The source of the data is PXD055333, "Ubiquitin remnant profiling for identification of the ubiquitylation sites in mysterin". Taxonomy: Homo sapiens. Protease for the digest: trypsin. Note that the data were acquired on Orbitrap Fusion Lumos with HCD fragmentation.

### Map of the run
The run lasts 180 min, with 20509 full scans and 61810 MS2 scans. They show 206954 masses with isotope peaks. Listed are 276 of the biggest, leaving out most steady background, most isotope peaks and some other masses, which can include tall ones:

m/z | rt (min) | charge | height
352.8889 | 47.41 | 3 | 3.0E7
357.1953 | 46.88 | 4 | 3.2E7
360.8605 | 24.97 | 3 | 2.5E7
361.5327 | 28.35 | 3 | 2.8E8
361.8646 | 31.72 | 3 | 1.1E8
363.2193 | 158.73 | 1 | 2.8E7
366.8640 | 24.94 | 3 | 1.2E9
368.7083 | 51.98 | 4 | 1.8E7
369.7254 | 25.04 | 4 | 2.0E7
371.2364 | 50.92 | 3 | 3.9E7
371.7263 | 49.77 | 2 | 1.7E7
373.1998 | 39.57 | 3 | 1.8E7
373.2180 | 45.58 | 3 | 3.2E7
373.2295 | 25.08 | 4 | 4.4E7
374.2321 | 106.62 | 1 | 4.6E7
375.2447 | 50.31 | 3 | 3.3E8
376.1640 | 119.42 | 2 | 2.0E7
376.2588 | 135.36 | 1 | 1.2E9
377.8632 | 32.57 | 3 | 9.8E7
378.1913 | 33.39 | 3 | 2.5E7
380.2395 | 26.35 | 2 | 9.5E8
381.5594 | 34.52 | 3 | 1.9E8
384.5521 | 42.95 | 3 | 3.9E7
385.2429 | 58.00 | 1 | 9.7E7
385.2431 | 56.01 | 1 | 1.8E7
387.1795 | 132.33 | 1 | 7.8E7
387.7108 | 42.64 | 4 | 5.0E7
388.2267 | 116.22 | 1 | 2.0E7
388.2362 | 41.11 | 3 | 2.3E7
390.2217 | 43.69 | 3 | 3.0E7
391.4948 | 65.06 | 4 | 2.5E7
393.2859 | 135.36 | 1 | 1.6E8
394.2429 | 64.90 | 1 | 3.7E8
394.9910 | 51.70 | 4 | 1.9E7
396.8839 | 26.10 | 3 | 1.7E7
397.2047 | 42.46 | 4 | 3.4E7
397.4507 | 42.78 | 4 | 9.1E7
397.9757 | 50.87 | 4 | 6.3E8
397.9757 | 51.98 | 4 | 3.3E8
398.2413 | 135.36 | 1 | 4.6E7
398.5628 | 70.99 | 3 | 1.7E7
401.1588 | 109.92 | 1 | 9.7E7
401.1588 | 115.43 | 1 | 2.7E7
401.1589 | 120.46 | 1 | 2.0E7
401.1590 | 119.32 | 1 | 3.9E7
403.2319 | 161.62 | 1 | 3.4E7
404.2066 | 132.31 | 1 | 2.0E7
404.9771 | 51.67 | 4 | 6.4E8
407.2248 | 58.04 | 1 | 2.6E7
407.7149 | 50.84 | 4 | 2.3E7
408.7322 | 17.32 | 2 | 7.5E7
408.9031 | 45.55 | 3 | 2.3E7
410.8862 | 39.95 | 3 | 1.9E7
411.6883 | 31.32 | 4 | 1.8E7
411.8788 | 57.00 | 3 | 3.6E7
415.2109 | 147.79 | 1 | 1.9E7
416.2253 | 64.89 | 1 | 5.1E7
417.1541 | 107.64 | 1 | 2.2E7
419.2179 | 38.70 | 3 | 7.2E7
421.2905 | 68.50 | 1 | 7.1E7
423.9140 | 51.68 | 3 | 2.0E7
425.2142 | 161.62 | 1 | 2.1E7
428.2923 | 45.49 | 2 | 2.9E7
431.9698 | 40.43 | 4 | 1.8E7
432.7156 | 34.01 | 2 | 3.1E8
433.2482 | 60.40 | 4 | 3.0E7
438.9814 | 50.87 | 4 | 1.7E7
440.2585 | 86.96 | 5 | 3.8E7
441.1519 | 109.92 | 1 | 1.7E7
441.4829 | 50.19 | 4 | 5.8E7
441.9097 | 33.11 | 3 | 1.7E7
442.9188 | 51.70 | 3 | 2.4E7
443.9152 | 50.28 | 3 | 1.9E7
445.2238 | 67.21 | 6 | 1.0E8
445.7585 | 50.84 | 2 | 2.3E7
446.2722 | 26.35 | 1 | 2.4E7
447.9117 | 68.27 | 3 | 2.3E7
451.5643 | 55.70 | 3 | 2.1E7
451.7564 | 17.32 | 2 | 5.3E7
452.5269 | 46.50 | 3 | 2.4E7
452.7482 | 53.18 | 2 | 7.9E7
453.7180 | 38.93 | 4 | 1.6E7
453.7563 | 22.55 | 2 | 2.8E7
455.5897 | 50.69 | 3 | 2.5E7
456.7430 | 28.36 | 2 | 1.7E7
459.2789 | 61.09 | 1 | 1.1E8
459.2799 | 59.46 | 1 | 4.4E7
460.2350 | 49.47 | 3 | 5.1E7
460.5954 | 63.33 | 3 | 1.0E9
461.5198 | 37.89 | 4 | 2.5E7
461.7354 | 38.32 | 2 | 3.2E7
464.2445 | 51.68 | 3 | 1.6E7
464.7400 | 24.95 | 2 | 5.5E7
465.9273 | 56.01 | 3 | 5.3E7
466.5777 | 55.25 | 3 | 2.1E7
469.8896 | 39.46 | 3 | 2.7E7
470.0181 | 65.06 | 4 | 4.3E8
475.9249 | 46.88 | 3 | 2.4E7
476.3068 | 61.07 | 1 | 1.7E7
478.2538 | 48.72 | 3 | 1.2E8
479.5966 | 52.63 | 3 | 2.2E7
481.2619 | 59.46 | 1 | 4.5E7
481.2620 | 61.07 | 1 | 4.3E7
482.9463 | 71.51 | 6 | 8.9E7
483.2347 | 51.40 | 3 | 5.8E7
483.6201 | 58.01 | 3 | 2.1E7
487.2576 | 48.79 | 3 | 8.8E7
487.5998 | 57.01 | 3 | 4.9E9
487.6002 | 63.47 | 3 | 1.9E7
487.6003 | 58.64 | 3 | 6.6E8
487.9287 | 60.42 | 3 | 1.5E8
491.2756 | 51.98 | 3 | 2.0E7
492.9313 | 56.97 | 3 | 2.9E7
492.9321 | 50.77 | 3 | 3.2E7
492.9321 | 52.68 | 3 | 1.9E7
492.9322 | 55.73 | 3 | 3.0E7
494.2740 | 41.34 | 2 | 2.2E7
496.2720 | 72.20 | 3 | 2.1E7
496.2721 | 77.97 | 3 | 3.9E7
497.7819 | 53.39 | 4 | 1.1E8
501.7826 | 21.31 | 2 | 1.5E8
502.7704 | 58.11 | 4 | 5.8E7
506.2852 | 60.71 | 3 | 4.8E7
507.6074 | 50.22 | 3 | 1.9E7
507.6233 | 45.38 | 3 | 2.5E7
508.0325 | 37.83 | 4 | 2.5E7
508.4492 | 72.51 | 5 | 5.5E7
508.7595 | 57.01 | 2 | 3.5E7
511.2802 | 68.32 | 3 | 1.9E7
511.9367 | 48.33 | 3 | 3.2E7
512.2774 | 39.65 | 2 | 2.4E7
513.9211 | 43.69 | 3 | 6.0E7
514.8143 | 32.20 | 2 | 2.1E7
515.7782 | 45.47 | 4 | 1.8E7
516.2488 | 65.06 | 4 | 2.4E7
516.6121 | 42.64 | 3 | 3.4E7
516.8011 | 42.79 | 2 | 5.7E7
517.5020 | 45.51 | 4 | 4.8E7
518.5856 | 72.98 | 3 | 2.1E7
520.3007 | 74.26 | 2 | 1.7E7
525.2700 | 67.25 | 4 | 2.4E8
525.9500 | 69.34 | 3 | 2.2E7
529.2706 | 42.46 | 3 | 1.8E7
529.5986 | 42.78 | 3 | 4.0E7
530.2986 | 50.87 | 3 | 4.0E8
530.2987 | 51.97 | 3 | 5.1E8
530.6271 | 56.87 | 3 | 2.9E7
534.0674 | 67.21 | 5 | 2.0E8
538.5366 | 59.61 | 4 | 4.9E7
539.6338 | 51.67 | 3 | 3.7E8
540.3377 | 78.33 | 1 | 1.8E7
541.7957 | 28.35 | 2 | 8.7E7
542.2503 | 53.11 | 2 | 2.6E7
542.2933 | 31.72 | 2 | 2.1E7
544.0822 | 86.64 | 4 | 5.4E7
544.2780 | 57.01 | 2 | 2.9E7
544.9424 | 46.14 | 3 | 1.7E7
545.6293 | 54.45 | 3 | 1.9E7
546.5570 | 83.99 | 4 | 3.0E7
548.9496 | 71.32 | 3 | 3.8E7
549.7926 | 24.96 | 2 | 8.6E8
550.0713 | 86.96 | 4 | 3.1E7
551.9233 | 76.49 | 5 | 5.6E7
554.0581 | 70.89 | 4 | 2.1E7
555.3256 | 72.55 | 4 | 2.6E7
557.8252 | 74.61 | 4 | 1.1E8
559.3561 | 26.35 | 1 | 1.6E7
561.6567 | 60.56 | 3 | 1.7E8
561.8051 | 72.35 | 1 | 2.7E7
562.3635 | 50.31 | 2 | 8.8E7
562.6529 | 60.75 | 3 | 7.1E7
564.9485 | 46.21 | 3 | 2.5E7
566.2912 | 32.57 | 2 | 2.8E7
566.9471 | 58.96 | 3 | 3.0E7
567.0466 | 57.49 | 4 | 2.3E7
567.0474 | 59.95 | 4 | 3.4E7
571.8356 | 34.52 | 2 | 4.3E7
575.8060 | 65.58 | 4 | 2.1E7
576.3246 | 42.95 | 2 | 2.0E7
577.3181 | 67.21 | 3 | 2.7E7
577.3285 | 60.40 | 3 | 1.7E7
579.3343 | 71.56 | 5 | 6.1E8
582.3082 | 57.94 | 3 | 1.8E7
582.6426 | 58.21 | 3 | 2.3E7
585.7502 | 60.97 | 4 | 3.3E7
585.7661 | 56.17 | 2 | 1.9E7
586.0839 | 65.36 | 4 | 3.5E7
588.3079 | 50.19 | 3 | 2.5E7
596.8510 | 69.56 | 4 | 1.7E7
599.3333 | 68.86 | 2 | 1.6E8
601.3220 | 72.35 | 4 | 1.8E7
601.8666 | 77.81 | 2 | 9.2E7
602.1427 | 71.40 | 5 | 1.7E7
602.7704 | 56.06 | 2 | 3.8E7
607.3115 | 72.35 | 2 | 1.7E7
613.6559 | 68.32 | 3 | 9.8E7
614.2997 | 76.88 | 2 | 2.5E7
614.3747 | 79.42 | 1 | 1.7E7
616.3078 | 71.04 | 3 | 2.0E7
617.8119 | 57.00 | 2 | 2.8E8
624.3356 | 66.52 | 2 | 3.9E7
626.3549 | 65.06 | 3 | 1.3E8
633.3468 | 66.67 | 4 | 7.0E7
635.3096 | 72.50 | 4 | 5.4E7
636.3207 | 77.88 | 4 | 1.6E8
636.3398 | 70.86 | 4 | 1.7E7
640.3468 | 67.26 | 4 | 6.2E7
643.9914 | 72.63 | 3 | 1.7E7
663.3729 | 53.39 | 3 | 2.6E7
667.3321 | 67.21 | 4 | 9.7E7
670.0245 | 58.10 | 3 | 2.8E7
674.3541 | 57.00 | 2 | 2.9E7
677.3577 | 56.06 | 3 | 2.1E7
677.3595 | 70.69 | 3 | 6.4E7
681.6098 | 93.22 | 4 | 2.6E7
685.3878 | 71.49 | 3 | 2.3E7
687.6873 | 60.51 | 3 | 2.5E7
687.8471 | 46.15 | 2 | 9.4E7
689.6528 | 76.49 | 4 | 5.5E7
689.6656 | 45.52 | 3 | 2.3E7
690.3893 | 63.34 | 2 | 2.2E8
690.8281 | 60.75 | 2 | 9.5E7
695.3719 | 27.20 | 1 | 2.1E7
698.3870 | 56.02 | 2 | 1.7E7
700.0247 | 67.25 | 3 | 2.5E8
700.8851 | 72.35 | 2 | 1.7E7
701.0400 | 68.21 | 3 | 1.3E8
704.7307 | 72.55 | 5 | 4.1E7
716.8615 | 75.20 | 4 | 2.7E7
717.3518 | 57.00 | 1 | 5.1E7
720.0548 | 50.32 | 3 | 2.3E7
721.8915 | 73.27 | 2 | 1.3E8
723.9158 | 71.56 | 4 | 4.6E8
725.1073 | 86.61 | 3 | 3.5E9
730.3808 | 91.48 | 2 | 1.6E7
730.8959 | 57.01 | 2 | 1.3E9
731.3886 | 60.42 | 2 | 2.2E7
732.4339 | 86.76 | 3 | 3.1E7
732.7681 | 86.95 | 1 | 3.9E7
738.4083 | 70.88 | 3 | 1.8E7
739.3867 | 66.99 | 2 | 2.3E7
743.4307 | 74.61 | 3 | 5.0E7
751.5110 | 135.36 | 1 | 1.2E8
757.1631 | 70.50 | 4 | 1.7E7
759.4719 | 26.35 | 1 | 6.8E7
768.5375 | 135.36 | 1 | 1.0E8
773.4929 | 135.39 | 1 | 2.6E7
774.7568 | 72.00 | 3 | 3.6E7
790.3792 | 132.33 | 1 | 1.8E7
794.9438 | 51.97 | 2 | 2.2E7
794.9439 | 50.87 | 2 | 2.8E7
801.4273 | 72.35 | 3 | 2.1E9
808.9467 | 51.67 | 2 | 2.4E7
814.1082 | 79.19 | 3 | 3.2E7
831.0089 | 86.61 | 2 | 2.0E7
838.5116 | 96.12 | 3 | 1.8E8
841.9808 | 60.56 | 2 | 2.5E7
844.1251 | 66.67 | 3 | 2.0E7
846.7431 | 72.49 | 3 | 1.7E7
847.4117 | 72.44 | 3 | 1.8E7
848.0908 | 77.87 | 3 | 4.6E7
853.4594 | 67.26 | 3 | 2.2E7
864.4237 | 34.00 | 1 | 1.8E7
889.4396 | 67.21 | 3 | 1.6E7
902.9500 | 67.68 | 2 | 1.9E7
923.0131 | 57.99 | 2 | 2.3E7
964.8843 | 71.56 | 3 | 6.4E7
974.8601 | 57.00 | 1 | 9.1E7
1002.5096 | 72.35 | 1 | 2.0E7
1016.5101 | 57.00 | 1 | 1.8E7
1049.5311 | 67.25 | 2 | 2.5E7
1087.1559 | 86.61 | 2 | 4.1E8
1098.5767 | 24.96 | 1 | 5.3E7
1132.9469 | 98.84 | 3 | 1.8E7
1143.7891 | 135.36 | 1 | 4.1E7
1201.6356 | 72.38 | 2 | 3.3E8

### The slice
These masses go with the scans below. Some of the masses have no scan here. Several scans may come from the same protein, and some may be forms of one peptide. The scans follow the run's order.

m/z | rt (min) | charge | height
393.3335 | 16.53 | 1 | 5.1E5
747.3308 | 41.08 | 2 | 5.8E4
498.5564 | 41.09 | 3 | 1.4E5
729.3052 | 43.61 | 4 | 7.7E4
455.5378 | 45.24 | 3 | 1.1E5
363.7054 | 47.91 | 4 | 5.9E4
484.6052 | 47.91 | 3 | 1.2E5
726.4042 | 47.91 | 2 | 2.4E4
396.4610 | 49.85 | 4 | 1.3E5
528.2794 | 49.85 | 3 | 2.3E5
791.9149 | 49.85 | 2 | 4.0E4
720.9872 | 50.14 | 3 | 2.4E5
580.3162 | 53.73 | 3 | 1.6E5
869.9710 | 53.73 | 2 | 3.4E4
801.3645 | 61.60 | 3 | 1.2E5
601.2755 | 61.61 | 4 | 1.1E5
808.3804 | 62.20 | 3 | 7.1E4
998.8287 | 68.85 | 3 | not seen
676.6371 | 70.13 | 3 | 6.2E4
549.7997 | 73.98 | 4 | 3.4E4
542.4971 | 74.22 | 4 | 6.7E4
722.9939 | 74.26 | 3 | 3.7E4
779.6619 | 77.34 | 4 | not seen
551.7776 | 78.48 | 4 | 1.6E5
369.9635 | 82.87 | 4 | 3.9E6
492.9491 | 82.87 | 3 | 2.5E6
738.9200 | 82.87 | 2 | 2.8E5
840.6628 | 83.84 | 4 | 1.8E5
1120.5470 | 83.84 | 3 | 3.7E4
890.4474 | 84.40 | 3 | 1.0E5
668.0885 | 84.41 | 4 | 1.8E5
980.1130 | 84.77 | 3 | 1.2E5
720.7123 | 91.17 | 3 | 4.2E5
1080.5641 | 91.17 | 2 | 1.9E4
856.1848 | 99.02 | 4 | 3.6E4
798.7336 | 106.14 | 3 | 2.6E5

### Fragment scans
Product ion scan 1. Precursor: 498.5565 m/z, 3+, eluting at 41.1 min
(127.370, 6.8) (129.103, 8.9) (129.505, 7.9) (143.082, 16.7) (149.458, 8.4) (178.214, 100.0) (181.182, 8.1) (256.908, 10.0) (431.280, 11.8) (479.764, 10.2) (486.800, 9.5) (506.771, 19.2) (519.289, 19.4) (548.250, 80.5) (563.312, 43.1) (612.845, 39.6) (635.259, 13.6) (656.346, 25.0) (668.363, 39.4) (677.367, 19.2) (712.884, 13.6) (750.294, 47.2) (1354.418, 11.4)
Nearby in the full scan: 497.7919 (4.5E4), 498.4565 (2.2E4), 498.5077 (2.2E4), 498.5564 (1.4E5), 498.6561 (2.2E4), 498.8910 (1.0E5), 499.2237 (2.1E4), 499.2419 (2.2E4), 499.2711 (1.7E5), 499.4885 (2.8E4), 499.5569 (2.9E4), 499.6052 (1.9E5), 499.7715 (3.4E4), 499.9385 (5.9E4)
Suggested sequence: K(gg)TC(cam)MDPVPSC(cam)GK (90%)
From: Transcriptional repressor NF-X1 (NFX1, Q12986)
Identified fragments: 548.250 y5+; 635.259 b4+; 750.294 b5+; 129.103 y1-H2O+

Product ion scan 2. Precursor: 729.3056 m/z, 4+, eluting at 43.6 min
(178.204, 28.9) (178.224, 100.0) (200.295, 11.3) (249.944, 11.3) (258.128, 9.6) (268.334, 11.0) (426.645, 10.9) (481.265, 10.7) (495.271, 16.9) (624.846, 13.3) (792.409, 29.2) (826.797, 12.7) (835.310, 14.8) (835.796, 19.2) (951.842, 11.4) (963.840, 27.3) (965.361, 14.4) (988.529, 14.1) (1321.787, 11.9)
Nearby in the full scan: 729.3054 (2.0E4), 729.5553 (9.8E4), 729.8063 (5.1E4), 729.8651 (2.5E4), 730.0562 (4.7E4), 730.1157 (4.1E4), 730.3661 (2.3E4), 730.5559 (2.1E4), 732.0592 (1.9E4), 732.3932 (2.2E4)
Suggested sequence: ADC(cam)GHPC(cam)MAPC(cam)HTSSPC(cam)PVTAC(cam)K(gg)AK (55%)
From: Transcriptional repressor NF-X1 (NFX1, Q12986), if the peptide is right
Identified fragments: 792.409 y6+; 988.529 y8+; 835.310 b15++; 963.840 b17++

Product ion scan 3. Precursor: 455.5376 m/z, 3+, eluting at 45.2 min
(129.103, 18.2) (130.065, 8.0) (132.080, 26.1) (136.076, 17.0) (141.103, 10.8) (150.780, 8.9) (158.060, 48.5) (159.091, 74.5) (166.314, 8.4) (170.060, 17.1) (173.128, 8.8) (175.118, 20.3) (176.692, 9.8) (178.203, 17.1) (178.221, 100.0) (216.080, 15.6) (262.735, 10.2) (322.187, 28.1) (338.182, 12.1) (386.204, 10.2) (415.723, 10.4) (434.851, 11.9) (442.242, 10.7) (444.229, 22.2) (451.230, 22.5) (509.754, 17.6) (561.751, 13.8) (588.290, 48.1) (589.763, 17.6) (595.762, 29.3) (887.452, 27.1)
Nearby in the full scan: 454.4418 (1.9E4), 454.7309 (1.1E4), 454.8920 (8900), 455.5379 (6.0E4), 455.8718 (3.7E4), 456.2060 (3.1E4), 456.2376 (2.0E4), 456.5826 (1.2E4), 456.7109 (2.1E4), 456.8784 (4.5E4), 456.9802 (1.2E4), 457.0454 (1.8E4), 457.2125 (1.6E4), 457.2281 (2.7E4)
Suggested sequence: WC(cam)MGK(gg)HEFR (99%)
From: Transcriptional repressor NF-X1 (NFX1, Q12986)
Identified fragments: 175.118 y1+; 322.187 y2+; 451.230 y3+; 588.290 y4+; 415.723 y5++; 887.452 y6+; 444.229 y6++; 509.754 y7++; 589.763 y8++; 159.091 W immonium

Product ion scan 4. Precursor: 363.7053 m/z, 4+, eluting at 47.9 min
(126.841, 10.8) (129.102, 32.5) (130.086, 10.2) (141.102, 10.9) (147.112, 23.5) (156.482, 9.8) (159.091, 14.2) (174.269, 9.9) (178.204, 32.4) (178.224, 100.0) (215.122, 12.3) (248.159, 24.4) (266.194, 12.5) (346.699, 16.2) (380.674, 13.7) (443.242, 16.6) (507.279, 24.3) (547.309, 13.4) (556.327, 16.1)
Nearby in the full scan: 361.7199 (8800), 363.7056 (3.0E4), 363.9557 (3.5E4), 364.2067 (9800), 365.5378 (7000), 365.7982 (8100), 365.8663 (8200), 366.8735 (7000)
Suggested sequence: KWQIFK(gg)TSATK (98%)
From: ADP-ribosylation factor-like protein 1 (ARL1, P40616)
Identified fragments: 147.112 y1+; 248.159 y2+; 507.279 y5+; 443.242 b3+; 556.327 b4+; 129.102 y1-H2O+; 130.086 y1-NH3+; 159.091 W immonium

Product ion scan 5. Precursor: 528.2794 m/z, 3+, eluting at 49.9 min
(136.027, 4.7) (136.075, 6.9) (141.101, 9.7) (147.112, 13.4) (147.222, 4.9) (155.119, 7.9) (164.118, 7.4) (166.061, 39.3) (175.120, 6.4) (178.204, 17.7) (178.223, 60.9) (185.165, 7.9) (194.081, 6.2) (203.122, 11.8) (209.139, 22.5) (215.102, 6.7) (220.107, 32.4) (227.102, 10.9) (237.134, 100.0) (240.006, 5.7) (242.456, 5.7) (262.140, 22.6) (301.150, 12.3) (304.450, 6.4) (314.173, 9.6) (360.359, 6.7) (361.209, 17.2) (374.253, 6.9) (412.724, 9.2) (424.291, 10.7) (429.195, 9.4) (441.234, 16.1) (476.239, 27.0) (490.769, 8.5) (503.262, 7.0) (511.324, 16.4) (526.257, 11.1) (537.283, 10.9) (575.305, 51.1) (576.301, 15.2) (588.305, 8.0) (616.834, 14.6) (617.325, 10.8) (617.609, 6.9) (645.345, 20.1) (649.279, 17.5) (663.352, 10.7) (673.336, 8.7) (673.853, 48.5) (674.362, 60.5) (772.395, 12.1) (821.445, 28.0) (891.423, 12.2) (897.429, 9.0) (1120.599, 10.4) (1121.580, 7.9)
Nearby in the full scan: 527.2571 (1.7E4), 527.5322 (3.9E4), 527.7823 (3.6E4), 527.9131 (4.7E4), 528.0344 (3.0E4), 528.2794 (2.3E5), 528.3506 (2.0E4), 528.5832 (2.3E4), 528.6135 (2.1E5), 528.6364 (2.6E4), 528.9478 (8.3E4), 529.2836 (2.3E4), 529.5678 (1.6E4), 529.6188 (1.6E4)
Suggested sequence: VHPEGK(gg)FVVDVDK (99%)
From: 26S proteasome regulatory subunit 8 (PSMC5, P62195)
Identified fragments: 147.112 y1+; 262.140 y2+; 361.209 y3+; 476.239 y4+; 575.305 y5+; 821.445 y7+; 1120.599 y9+; 673.853 y11++; 237.134 b2+; 209.139 a2+; 215.102 internal VD; 227.102 internal PE; 314.173 internal VVD; 429.195 internal VDVD; 673.336 internal PEGK(gg)F; 772.395 internal PEGK(gg)FV

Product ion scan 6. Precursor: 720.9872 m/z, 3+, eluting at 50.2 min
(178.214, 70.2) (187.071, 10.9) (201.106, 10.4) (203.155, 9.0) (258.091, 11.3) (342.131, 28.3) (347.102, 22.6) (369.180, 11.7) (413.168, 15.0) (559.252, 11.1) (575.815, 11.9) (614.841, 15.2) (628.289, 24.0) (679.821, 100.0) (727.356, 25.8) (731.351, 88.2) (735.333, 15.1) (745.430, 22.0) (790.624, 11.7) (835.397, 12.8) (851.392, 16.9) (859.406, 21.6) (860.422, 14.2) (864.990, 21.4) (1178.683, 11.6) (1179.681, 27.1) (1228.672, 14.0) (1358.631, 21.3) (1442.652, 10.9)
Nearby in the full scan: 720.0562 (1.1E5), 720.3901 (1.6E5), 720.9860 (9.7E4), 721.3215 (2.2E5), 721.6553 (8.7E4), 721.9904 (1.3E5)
Suggested sequence: GEC(cam)LVDEPC(cam)K(gg)QPC(cam)TTPR (90%)
From: Transcriptional repressor NF-X1 (NFX1, Q12986)
Identified fragments: 731.351 y6+; 859.406 y7+; 1358.631 y10+; 679.821 y10++; 851.392 y13++; 187.071 b2+; 347.102 b3+; 559.252 b5+; 735.333 y11-H2O++; 258.091 internal PC(cam); 342.131 internal DEP; 628.289 internal PC(cam)K(gg)Q

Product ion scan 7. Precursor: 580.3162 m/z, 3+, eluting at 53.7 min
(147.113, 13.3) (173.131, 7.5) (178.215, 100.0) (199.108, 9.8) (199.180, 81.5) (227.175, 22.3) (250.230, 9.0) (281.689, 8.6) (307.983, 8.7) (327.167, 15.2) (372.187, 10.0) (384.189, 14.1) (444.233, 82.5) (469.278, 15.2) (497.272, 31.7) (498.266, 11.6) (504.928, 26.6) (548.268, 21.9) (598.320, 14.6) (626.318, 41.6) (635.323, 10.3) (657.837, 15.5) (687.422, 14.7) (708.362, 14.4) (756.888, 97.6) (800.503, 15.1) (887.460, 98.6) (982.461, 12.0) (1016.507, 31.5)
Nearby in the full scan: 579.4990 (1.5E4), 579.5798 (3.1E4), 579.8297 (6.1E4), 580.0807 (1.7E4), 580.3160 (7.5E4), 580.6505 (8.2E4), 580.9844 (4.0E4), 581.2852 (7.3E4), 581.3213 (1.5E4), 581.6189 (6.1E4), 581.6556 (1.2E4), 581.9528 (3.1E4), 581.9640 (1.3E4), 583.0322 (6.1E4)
Suggested sequence: LLPTGAGLEPK(gg)SAQDK (90%)
From: Anion exchange protein 2 (SLC4A2, P04920)
Identified fragments: 147.113 y1+; 548.268 y5+; 887.460 y7+; 444.233 y7++; 1016.507 y8+; 657.837 y12++; 708.362 y13++; 756.888 y14++; 504.928 y14+++; 227.175 b2+; 372.187 y3-H2O+; 199.180 a2+; 199.108 internal PT; 327.167 internal PTGA; 384.189 internal PTGAG; 497.272 internal PTGAGL; 498.266 internal PK(gg)SA

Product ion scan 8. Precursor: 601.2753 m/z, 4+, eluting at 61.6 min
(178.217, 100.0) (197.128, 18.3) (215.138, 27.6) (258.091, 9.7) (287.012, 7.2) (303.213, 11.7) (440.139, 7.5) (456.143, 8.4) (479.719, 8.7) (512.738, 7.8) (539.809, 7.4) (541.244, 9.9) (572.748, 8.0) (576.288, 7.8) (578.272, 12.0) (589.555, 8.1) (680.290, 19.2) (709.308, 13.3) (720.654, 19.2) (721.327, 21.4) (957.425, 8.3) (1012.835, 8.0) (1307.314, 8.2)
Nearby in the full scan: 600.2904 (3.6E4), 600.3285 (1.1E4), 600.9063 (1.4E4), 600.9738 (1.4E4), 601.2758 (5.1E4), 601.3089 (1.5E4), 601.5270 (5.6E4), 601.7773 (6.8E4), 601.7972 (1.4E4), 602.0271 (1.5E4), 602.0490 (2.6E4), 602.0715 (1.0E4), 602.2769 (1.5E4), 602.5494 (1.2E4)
Suggested sequence: ELPC(cam)TSLK(gg)SEDATFMC(cam)DKR (90%)
From: Transcriptional repressor NF-X1 (NFX1, Q12986)
Identified fragments: 303.213 y2+; 578.272 y4+; 709.308 y5+; 957.425 y7+; 680.290 y11++; 720.654 y17+++; 215.138 a2+

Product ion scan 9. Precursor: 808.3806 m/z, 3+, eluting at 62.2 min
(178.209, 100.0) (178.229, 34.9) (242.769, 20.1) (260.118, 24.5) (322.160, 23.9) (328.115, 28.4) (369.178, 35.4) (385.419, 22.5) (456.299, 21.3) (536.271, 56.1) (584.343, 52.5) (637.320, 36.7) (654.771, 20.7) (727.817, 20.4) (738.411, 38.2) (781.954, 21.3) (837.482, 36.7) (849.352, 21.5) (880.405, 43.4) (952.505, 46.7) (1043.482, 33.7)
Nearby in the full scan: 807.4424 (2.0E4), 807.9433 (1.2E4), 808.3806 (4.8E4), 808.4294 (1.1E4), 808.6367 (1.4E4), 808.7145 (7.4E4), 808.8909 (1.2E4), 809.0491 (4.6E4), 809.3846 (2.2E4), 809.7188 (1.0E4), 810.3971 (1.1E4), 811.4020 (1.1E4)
Suggested sequence: VK(gg)IEPGVDPDDTYNETPYEK (90%)
From: Aminopeptidase B (RNPEP, Q9H4A4)
Identified fragments: 536.271 y4+; 637.320 y5+; 880.405 y7+; 1043.482 y8+; 584.343 b4+; 738.411 b6+; 837.482 b7+; 952.505 b8+; 328.115 internal DPD; 369.178 internal PGVD

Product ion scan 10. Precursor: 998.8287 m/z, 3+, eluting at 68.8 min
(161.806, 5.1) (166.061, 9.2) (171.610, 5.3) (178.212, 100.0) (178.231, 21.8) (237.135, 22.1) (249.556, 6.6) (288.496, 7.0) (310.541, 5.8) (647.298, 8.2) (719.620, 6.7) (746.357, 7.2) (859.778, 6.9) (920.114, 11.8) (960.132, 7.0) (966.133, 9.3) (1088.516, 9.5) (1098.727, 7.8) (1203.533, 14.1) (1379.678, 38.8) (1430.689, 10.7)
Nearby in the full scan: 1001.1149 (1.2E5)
Suggested sequence: VHPEGKFVVDVDK(gg)NIDINDVTPNC(cam)R (50%) or VHPEGK(gg)FVVDVDKNIDINDVTPNC(cam)R (40%)
These differ only in where the modification sits.
From: 26S proteasome regulatory subunit 8 (PSMC5, P62195)
Identified fragments under the best match: 647.298 y5+; 746.357 y6+; 1088.516 y9+; 1203.533 y10+; 1430.689 y12+; 1379.678 y23++; 920.114 y23+++; 237.135 b2+

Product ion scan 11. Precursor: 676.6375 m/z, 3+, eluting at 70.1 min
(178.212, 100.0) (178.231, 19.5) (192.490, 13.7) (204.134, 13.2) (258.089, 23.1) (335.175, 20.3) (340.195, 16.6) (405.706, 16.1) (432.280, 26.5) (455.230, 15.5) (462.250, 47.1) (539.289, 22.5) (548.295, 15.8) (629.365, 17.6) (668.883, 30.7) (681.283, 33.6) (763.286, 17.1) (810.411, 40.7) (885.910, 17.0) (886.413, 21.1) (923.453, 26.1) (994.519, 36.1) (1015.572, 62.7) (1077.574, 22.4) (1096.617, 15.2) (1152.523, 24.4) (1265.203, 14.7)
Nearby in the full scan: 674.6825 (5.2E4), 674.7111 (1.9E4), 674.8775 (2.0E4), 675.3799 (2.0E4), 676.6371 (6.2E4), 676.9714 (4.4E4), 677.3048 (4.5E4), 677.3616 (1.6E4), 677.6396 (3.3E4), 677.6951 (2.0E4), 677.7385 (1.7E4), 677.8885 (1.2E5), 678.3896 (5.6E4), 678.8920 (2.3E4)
Suggested sequence: C(cam)PPC(cam)TFLTQK(gg)WC(cam)MGK (90%)
From: Transcriptional repressor NF-X1 (NFX1, Q12986)
Identified fragments: 204.134 y2+; 335.175 y3+; 681.283 y5+; 1152.523 y8+; 885.910 y13++; 258.089 b2+; 763.286 b6+; 886.413 y13++ isotope

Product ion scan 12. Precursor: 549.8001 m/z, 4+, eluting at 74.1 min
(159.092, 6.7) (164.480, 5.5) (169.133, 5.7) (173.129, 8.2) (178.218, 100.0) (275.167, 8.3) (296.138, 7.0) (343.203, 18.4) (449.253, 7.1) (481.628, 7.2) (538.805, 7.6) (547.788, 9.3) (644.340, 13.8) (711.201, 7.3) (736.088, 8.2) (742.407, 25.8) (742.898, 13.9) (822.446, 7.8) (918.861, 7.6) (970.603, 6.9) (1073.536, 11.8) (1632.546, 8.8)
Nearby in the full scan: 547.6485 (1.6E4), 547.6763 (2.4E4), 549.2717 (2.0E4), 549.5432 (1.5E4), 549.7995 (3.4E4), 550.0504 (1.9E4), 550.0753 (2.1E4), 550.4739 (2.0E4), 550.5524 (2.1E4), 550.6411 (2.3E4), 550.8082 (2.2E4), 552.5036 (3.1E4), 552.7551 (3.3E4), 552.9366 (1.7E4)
Suggested sequence: K(gg)GGKDIPVTIHNLEEYLR (40%) or KGGK(gg)DIPVTIHNLEEYLR (20%)
These differ only in where the modification sits.
From: E3 ubiquitin-protein ligase TRIP12 (TRIP12, Q14669), if the peptide is right
Identified fragments under the best match: 822.446 y6+; 1073.536 y8+; 644.340 y10++; 742.407 y12++

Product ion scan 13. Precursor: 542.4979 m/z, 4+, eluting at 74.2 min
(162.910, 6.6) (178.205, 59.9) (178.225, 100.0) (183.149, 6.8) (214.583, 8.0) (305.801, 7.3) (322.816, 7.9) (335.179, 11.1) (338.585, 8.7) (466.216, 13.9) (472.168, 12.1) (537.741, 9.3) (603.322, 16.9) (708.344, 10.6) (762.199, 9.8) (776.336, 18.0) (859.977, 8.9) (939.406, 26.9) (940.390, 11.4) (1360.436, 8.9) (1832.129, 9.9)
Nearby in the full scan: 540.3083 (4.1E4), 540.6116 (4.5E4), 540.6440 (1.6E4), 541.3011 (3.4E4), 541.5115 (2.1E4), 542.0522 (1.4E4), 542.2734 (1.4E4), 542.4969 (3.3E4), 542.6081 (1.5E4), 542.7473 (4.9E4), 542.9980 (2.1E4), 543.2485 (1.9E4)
Suggested sequence: FERPMDYYEDLK(gg)MGMK (90%)
From: Nectin-3 (NECTIN3, Q9NQS3)
Identified fragments: 335.179 y3+; 466.216 y4+; 708.344 y5+; 776.336 b6+; 939.406 b7+

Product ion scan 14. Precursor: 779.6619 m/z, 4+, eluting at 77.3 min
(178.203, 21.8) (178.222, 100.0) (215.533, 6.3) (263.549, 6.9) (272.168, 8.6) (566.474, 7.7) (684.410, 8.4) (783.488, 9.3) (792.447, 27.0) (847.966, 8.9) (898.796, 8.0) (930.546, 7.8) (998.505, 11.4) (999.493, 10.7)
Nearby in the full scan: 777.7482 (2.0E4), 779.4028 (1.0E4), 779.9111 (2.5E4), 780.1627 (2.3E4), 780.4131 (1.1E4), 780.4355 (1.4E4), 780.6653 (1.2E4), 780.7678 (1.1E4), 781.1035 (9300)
Suggested sequence: KYGGPPPDSVYSGVQPGIGTEVFVGK(gg)IPR (60%)
From: Heterogeneous nuclear ribonucleoprotein R (HNRNPR, O43390), if the peptide is right
Identified fragments: 272.168 y2+; 684.410 y5+; 783.488 y6+; 930.546 y7+; 792.447 y14++; 998.505 b10+; 847.966 y15-NH3++

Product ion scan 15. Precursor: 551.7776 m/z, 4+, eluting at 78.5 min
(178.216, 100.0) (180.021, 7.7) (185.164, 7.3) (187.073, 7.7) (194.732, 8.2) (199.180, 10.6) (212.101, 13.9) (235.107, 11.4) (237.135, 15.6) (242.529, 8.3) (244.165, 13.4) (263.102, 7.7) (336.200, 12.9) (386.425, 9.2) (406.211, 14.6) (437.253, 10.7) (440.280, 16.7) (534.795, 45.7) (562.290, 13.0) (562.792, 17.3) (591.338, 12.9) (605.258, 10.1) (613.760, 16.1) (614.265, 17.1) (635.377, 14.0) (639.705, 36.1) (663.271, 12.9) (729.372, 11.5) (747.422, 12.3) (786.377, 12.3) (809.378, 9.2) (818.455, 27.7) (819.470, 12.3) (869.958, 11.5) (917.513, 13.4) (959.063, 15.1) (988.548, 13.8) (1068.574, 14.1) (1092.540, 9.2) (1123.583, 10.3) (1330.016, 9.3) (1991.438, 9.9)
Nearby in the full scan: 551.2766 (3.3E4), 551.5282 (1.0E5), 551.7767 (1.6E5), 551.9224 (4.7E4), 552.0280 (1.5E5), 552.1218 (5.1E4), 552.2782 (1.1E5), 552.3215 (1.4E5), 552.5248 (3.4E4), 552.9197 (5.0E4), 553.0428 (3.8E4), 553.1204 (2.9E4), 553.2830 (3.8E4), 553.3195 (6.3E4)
Suggested sequence: VHVTQEDFEMAVAK(gg)VMQK (99%)
From: 26S proteasome regulatory subunit 8 (PSMC5, P62195)
Identified fragments: 406.211 y3+; 747.422 y5+; 818.455 y6+; 917.513 y7+; 988.548 y8+; 237.135 b2+; 336.200 b3+; 437.253 b4+; 809.378 b7+

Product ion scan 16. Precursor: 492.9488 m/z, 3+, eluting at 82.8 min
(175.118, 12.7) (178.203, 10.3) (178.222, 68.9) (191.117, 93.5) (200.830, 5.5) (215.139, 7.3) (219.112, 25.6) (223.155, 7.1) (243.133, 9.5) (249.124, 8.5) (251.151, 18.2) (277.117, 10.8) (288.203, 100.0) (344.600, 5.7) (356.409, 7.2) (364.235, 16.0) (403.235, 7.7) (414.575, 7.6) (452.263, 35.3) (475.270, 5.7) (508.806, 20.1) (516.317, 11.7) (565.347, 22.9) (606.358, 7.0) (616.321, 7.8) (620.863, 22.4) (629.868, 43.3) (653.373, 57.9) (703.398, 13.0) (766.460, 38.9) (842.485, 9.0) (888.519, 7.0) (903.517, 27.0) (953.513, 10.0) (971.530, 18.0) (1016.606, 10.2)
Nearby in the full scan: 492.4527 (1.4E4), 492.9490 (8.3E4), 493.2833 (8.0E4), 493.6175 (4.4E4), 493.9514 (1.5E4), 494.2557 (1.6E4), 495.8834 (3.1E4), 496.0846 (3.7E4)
Suggested sequence: AFELLHLHLDLR (99%)
From: Aminopeptidase B (RNPEP, Q9H4A4)
Identified fragments: 175.118 y1+; 288.203 y2+; 403.235 y3+; 516.317 y4+; 653.373 y5+; 766.460 y6+; 903.517 y7+; 452.263 y7++; 1016.606 y8+; 508.806 y8++; 565.347 y9++; 629.868 y10++; 703.398 y11++; 219.112 b2+; 620.863 y10-H2O++; 191.117 a2+; 215.139 internal EL-CO; 223.155 internal LH-CO; 243.133 internal EL; 249.124 internal FE-CO; 251.151 internal LH; 277.117 internal FE; 364.235 internal LLH

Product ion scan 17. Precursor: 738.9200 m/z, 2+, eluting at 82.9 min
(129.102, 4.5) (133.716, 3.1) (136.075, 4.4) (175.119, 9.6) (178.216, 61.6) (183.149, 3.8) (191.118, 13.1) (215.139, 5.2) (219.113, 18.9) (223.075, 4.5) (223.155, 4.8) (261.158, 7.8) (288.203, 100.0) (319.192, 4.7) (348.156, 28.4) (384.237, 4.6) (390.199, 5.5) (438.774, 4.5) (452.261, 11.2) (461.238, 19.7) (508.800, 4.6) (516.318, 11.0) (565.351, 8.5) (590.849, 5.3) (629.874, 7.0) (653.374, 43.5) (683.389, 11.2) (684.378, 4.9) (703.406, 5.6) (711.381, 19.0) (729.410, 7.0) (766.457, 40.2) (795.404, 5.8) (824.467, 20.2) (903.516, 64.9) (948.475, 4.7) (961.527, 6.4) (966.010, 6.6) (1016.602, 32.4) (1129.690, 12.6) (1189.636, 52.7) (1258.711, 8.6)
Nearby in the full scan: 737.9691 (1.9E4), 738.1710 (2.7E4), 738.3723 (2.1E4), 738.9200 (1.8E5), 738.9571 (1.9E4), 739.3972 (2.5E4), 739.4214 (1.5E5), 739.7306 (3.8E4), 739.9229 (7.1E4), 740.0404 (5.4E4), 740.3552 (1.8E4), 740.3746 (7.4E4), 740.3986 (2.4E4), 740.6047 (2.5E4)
The same neutral mass as scan 16, in a different charge state and at about the same time. The peaks in common include scan 16's y5+, y6+, y7+, y7++, y8+, y8++, y9++ and y11++.
Suggested sequence: AFELLHLHLDLR (99%)
From: Aminopeptidase B (RNPEP, Q9H4A4)
Identified fragments: 175.119 y1+; 288.203 y2+; 516.318 y4+; 653.374 y5+; 766.457 y6+; 903.516 y7+; 452.261 y7++; 1016.602 y8+; 508.800 y8++; 1129.690 y9+; 565.351 y9++; 703.406 y11++; 219.113 b2+; 348.156 b3+; 461.238 b4+; 711.381 b6+; 824.467 b7+; 961.527 b8+; 1189.636 b10+; 191.118 a2+; 683.389 a6+

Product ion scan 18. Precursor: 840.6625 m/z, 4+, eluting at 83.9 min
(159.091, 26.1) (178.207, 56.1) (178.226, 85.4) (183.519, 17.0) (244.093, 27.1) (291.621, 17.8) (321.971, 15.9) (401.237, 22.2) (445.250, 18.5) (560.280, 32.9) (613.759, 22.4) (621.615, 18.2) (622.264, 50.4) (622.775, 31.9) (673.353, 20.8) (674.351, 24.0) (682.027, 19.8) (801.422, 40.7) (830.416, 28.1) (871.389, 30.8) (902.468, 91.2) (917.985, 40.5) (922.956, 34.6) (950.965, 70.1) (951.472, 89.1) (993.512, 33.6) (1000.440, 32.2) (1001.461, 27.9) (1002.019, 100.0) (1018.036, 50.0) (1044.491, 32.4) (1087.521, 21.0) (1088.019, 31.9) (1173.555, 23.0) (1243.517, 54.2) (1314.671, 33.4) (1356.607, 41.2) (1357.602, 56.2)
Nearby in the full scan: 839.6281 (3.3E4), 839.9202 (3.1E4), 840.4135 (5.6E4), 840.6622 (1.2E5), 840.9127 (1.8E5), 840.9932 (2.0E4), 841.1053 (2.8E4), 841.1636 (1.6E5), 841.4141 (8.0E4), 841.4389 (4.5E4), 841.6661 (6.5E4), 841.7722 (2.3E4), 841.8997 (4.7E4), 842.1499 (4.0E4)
Suggested sequence: KQDPDTWENELPVSK(gg)YANNLTQLDNGVR with an M+1 precursor (90%)
From: Ubiquitin carboxyl-terminal hydrolase 13 (USP13, Q92995)
Identified fragments: 445.250 y4+; 560.280 y5+; 673.353 y6+; 801.422 y7+; 902.468 y8+; 1314.671 y12+; 1002.019 y17++; 871.389 b7+; 1000.440 b8+; 1243.517 b10+; 622.264 b10++; 1356.607 b11+; 993.512 y17-NH3++; 613.759 b10-NH3++; 244.093 internal QD; 159.091 W immonium; 674.351 y6+ isotope; 1357.602 b11+ isotope

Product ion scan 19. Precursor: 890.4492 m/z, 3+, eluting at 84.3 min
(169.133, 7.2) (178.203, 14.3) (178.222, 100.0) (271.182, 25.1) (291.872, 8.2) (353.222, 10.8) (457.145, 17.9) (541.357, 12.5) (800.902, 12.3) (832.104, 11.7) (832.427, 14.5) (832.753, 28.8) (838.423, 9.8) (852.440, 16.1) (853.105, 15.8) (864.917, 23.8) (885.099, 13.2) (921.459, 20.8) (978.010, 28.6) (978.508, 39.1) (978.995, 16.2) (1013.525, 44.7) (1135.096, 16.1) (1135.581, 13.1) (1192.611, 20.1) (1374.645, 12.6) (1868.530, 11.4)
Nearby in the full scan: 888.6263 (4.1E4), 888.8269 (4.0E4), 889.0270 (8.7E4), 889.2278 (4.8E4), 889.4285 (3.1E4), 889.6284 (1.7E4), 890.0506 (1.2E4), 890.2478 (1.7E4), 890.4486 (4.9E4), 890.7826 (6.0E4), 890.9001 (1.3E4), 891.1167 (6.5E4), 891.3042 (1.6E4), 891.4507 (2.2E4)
Suggested sequence: SAQDK(gg)ALLQMVEAAGAAEDDPLRR (90%)
From: Anion exchange protein 2 (SLC4A2, P04920)
Identified fragments: 541.357 y4+; 271.182 y4++; 800.902 y15++; 864.917 y16++; 921.459 y17++; 978.010 y18++; 1013.525 y19++; 978.508 y18++ isotope

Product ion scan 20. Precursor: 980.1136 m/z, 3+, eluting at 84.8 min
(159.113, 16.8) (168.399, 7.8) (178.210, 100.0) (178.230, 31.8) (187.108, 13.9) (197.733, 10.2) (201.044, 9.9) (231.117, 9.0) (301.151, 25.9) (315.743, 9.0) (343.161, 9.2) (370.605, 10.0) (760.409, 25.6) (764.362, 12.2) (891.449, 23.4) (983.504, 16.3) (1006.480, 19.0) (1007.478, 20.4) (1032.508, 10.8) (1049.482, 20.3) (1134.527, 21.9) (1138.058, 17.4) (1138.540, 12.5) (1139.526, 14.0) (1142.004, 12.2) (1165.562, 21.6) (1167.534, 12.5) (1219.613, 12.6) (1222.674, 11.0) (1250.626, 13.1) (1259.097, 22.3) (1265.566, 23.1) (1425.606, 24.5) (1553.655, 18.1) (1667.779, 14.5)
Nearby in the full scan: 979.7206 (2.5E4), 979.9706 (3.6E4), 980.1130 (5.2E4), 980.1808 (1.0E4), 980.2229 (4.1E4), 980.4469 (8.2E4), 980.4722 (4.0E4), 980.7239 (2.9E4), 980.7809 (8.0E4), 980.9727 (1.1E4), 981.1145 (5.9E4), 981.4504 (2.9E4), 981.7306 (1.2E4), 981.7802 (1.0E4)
Suggested sequence: SVNLDQWTAEQIQC(cam)MQDMGNTK(gg)AR (90%)
From: Stromal membrane-associated protein 1 (SMAP1, Q8IYB5)
Identified fragments: 760.409 y6+; 891.449 y7+; 1006.480 y8+; 1134.527 y9+; 1265.566 y10+; 1425.606 y11+; 1553.655 y12+; 187.108 b2+; 301.151 b3+; 159.113 a2+; 343.161 internal NLD; 1007.478 y8+ isotope

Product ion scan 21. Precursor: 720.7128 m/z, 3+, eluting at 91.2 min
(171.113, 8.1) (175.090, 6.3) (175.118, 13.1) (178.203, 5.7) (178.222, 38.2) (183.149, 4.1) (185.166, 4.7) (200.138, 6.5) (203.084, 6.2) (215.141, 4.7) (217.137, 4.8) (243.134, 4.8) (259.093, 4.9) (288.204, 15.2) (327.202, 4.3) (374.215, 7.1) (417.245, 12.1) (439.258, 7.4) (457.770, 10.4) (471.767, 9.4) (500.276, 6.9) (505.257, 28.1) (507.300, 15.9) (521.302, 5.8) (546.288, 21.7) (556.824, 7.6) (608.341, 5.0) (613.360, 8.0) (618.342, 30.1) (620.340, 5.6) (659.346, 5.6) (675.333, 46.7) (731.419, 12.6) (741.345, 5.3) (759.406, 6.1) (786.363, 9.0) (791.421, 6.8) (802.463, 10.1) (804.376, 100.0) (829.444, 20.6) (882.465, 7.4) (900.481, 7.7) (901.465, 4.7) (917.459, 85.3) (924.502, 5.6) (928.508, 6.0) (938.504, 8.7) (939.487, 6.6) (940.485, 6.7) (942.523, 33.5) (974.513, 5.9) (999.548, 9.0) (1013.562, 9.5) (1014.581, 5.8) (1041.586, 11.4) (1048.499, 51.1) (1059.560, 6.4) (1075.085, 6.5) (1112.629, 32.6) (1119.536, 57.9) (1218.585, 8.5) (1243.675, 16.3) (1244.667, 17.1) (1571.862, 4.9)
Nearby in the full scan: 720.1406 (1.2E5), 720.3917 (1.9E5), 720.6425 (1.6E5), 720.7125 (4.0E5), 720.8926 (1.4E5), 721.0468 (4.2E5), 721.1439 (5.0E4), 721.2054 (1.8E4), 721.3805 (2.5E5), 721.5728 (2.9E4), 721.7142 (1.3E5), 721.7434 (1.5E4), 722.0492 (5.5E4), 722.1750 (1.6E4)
Suggested sequence: IGISK(gg)SELVAMLEEEELR (99%)
From: ADP-ribosylation factor-like protein 1 (ARL1, P40616)
Identified fragments: 175.118 y1+; 288.204 y2+; 417.245 y3+; 546.288 y4+; 675.333 y5+; 804.376 y6+; 917.459 y7+; 1048.499 y8+; 1119.536 y9+; 171.113 b2+; 613.360 b5+; 829.444 b7+; 942.523 b8+; 471.767 b8++; 1041.586 b9+; 521.302 b9++; 1112.629 b10+; 556.824 b10++; 1243.675 b11+; 786.363 y6-H2O+; 175.090 internal AM-CO; 203.084 internal AM; 215.141 internal EL-CO; 243.134 internal EL; 259.093 internal EE

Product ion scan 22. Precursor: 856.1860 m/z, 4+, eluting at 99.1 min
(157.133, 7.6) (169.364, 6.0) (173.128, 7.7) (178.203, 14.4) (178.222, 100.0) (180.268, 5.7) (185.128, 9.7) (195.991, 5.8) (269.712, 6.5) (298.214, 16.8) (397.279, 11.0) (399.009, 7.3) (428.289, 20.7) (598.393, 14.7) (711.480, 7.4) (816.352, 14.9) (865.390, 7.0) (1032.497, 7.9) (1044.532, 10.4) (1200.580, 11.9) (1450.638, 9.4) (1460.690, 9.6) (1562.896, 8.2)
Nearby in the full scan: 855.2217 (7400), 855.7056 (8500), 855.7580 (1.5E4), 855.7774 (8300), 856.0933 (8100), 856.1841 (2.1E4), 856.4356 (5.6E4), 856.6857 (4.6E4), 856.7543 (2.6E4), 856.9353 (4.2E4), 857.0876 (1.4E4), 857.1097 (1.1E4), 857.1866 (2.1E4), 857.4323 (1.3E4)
Suggested sequence: AILVVFANK(gg)QDMEQAMTSSEMANSLGLPALK (60%)
From: ADP-ribosylation factor-like protein 1 (ARL1, P40616), if the peptide is right
Identified fragments: 428.289 y4+; 598.393 y6+; 711.480 y7+; 185.128 b2+; 298.214 b3+; 397.279 b4+; 157.133 a2+

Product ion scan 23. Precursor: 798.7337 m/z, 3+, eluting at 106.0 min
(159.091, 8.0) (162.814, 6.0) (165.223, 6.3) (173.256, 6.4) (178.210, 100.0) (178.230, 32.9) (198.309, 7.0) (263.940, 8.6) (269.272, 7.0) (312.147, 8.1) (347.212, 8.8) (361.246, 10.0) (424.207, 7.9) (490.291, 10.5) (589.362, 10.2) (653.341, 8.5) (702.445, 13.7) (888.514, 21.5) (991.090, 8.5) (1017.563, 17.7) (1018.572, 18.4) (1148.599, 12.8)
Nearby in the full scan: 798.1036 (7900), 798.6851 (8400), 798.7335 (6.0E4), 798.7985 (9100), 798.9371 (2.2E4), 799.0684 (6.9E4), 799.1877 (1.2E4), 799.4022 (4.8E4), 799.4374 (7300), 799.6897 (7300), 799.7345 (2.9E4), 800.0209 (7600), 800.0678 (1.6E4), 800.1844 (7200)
Suggested sequence: TSATK(gg)GTGLDEAMEWLVETLK (90%)
From: ADP-ribosylation factor-like protein 1 (ARL1, P40616)
Identified fragments: 361.246 y3+; 490.291 y4+; 589.362 y5+; 702.445 y6+; 888.514 y7+; 1017.563 y8+; 1148.599 y9+; 159.091 W immonium; 1018.572 y8+ isotope

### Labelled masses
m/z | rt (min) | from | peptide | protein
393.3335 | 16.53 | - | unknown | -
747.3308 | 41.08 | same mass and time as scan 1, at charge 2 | K(gg)TC(cam)MDPVPSC(cam)GK | NFX1
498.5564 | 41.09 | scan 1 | K(gg)TC(cam)MDPVPSC(cam)GK | NFX1
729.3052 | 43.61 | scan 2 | ADC(cam)GHPC(cam)MAPC(cam)HTSSPC(cam)PVTAC(cam)K(gg)AK (uncertain) | NFX1, if the peptide is right
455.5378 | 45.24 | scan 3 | WC(cam)MGK(gg)HEFR | NFX1
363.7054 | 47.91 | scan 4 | KWQIFK(gg)TSATK | ARL1
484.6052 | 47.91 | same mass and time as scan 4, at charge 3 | KWQIFK(gg)TSATK | ARL1
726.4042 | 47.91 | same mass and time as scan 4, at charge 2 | KWQIFK(gg)TSATK | ARL1
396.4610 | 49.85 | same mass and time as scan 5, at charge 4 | VHPEGK(gg)FVVDVDK | PSMC5
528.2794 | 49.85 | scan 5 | VHPEGK(gg)FVVDVDK | PSMC5
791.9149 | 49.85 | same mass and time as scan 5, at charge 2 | VHPEGK(gg)FVVDVDK | PSMC5
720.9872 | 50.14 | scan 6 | GEC(cam)LVDEPC(cam)K(gg)QPC(cam)TTPR | NFX1
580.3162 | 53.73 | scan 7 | LLPTGAGLEPK(gg)SAQDK | SLC4A2
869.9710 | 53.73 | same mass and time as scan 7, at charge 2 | LLPTGAGLEPK(gg)SAQDK | SLC4A2
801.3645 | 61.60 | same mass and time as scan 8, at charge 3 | ELPC(cam)TSLK(gg)SEDATFMC(cam)DKR | NFX1
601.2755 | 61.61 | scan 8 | ELPC(cam)TSLK(gg)SEDATFMC(cam)DKR | NFX1
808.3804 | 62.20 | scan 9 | VK(gg)IEPGVDPDDTYNETPYEK | RNPEP
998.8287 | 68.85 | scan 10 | VHPEGKFVVDVDK(gg)NIDINDVTPNC(cam)R (site uncertain) | PSMC5
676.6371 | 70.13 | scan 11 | C(cam)PPC(cam)TFLTQK(gg)WC(cam)MGK | NFX1
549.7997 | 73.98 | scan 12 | K(gg)GGKDIPVTIHNLEEYLR (only a guess) | TRIP12, if the peptide is right
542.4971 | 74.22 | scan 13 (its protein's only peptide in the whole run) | FERPMDYYEDLK(gg)MGMK | NECTIN3 (rests on one peptide)
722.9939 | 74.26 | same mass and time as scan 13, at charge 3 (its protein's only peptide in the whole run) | FERPMDYYEDLK(gg)MGMK | NECTIN3 (rests on one peptide)
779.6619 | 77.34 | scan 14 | KYGGPPPDSVYSGVQPGIGTEVFVGK(gg)IPR (uncertain) | HNRNPR, if the peptide is right
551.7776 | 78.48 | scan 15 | VHVTQEDFEMAVAK(gg)VMQK | PSMC5
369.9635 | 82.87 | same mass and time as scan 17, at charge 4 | AFELLHLHLDLR | RNPEP
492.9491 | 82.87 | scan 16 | AFELLHLHLDLR | RNPEP
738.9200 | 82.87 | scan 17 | AFELLHLHLDLR | RNPEP
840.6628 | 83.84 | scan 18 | KQDPDTWENELPVSK(gg)YANNLTQLDNGVR with an M+1 precursor | USP13
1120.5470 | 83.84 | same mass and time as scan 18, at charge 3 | KQDPDTWENELPVSK(gg)YANNLTQLDNGVR with an M+1 precursor | USP13
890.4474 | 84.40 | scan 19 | SAQDK(gg)ALLQMVEAAGAAEDDPLRR | SLC4A2
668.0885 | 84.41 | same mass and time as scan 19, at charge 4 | SAQDK(gg)ALLQMVEAAGAAEDDPLRR | SLC4A2
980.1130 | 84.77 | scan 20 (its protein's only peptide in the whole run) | SVNLDQWTAEQIQC(cam)MQDMGNTK(gg)AR | SMAP1 (rests on one peptide)
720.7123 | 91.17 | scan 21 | IGISK(gg)SELVAMLEEEELR | ARL1
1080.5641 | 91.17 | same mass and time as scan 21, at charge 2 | IGISK(gg)SELVAMLEEEELR | ARL1
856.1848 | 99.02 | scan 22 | AILVVFANK(gg)QDMEQAMTSSEMANSLGLPALK (uncertain) | ARL1, if the peptide is right
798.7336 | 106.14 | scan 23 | TSATK(gg)GTGLDEAMEWLVETLK | ARL1

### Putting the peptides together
- Scans 1, 3, 6, 8 and 11: 5 peptides of Transcriptional repressor NF-X1 (NFX1, Q12986). These scans cover residues 613-624, 669-687, 792-810 and 844-860 of its 1120 residues. Scan 2 may belong here too.
- Scans 4, 21 and 23: 3 peptides of ADP-ribosylation factor-like protein 1 (ARL1, P40616). These scans cover residues 100-117 and 152-178 of its 181 residues. Scan 22 may belong here too.
- Scans 5, 10 and 15: 3 peptides of 26S proteasome regulatory subunit 8 (PSMC5, P62195). These scans cover residues 89-113 and 376-393 of its 406 residues.
- Scans 7 and 19: 2 peptides of Anion exchange protein 2 (SLC4A2, P04920). These scans cover residues 643-677 of its 1241 residues.
- Scans 9, 16 and 17: 2 peptides of Aminopeptidase B (RNPEP, Q9H4A4). These scans cover residues 33-44 and 397-416 of its 650 residues.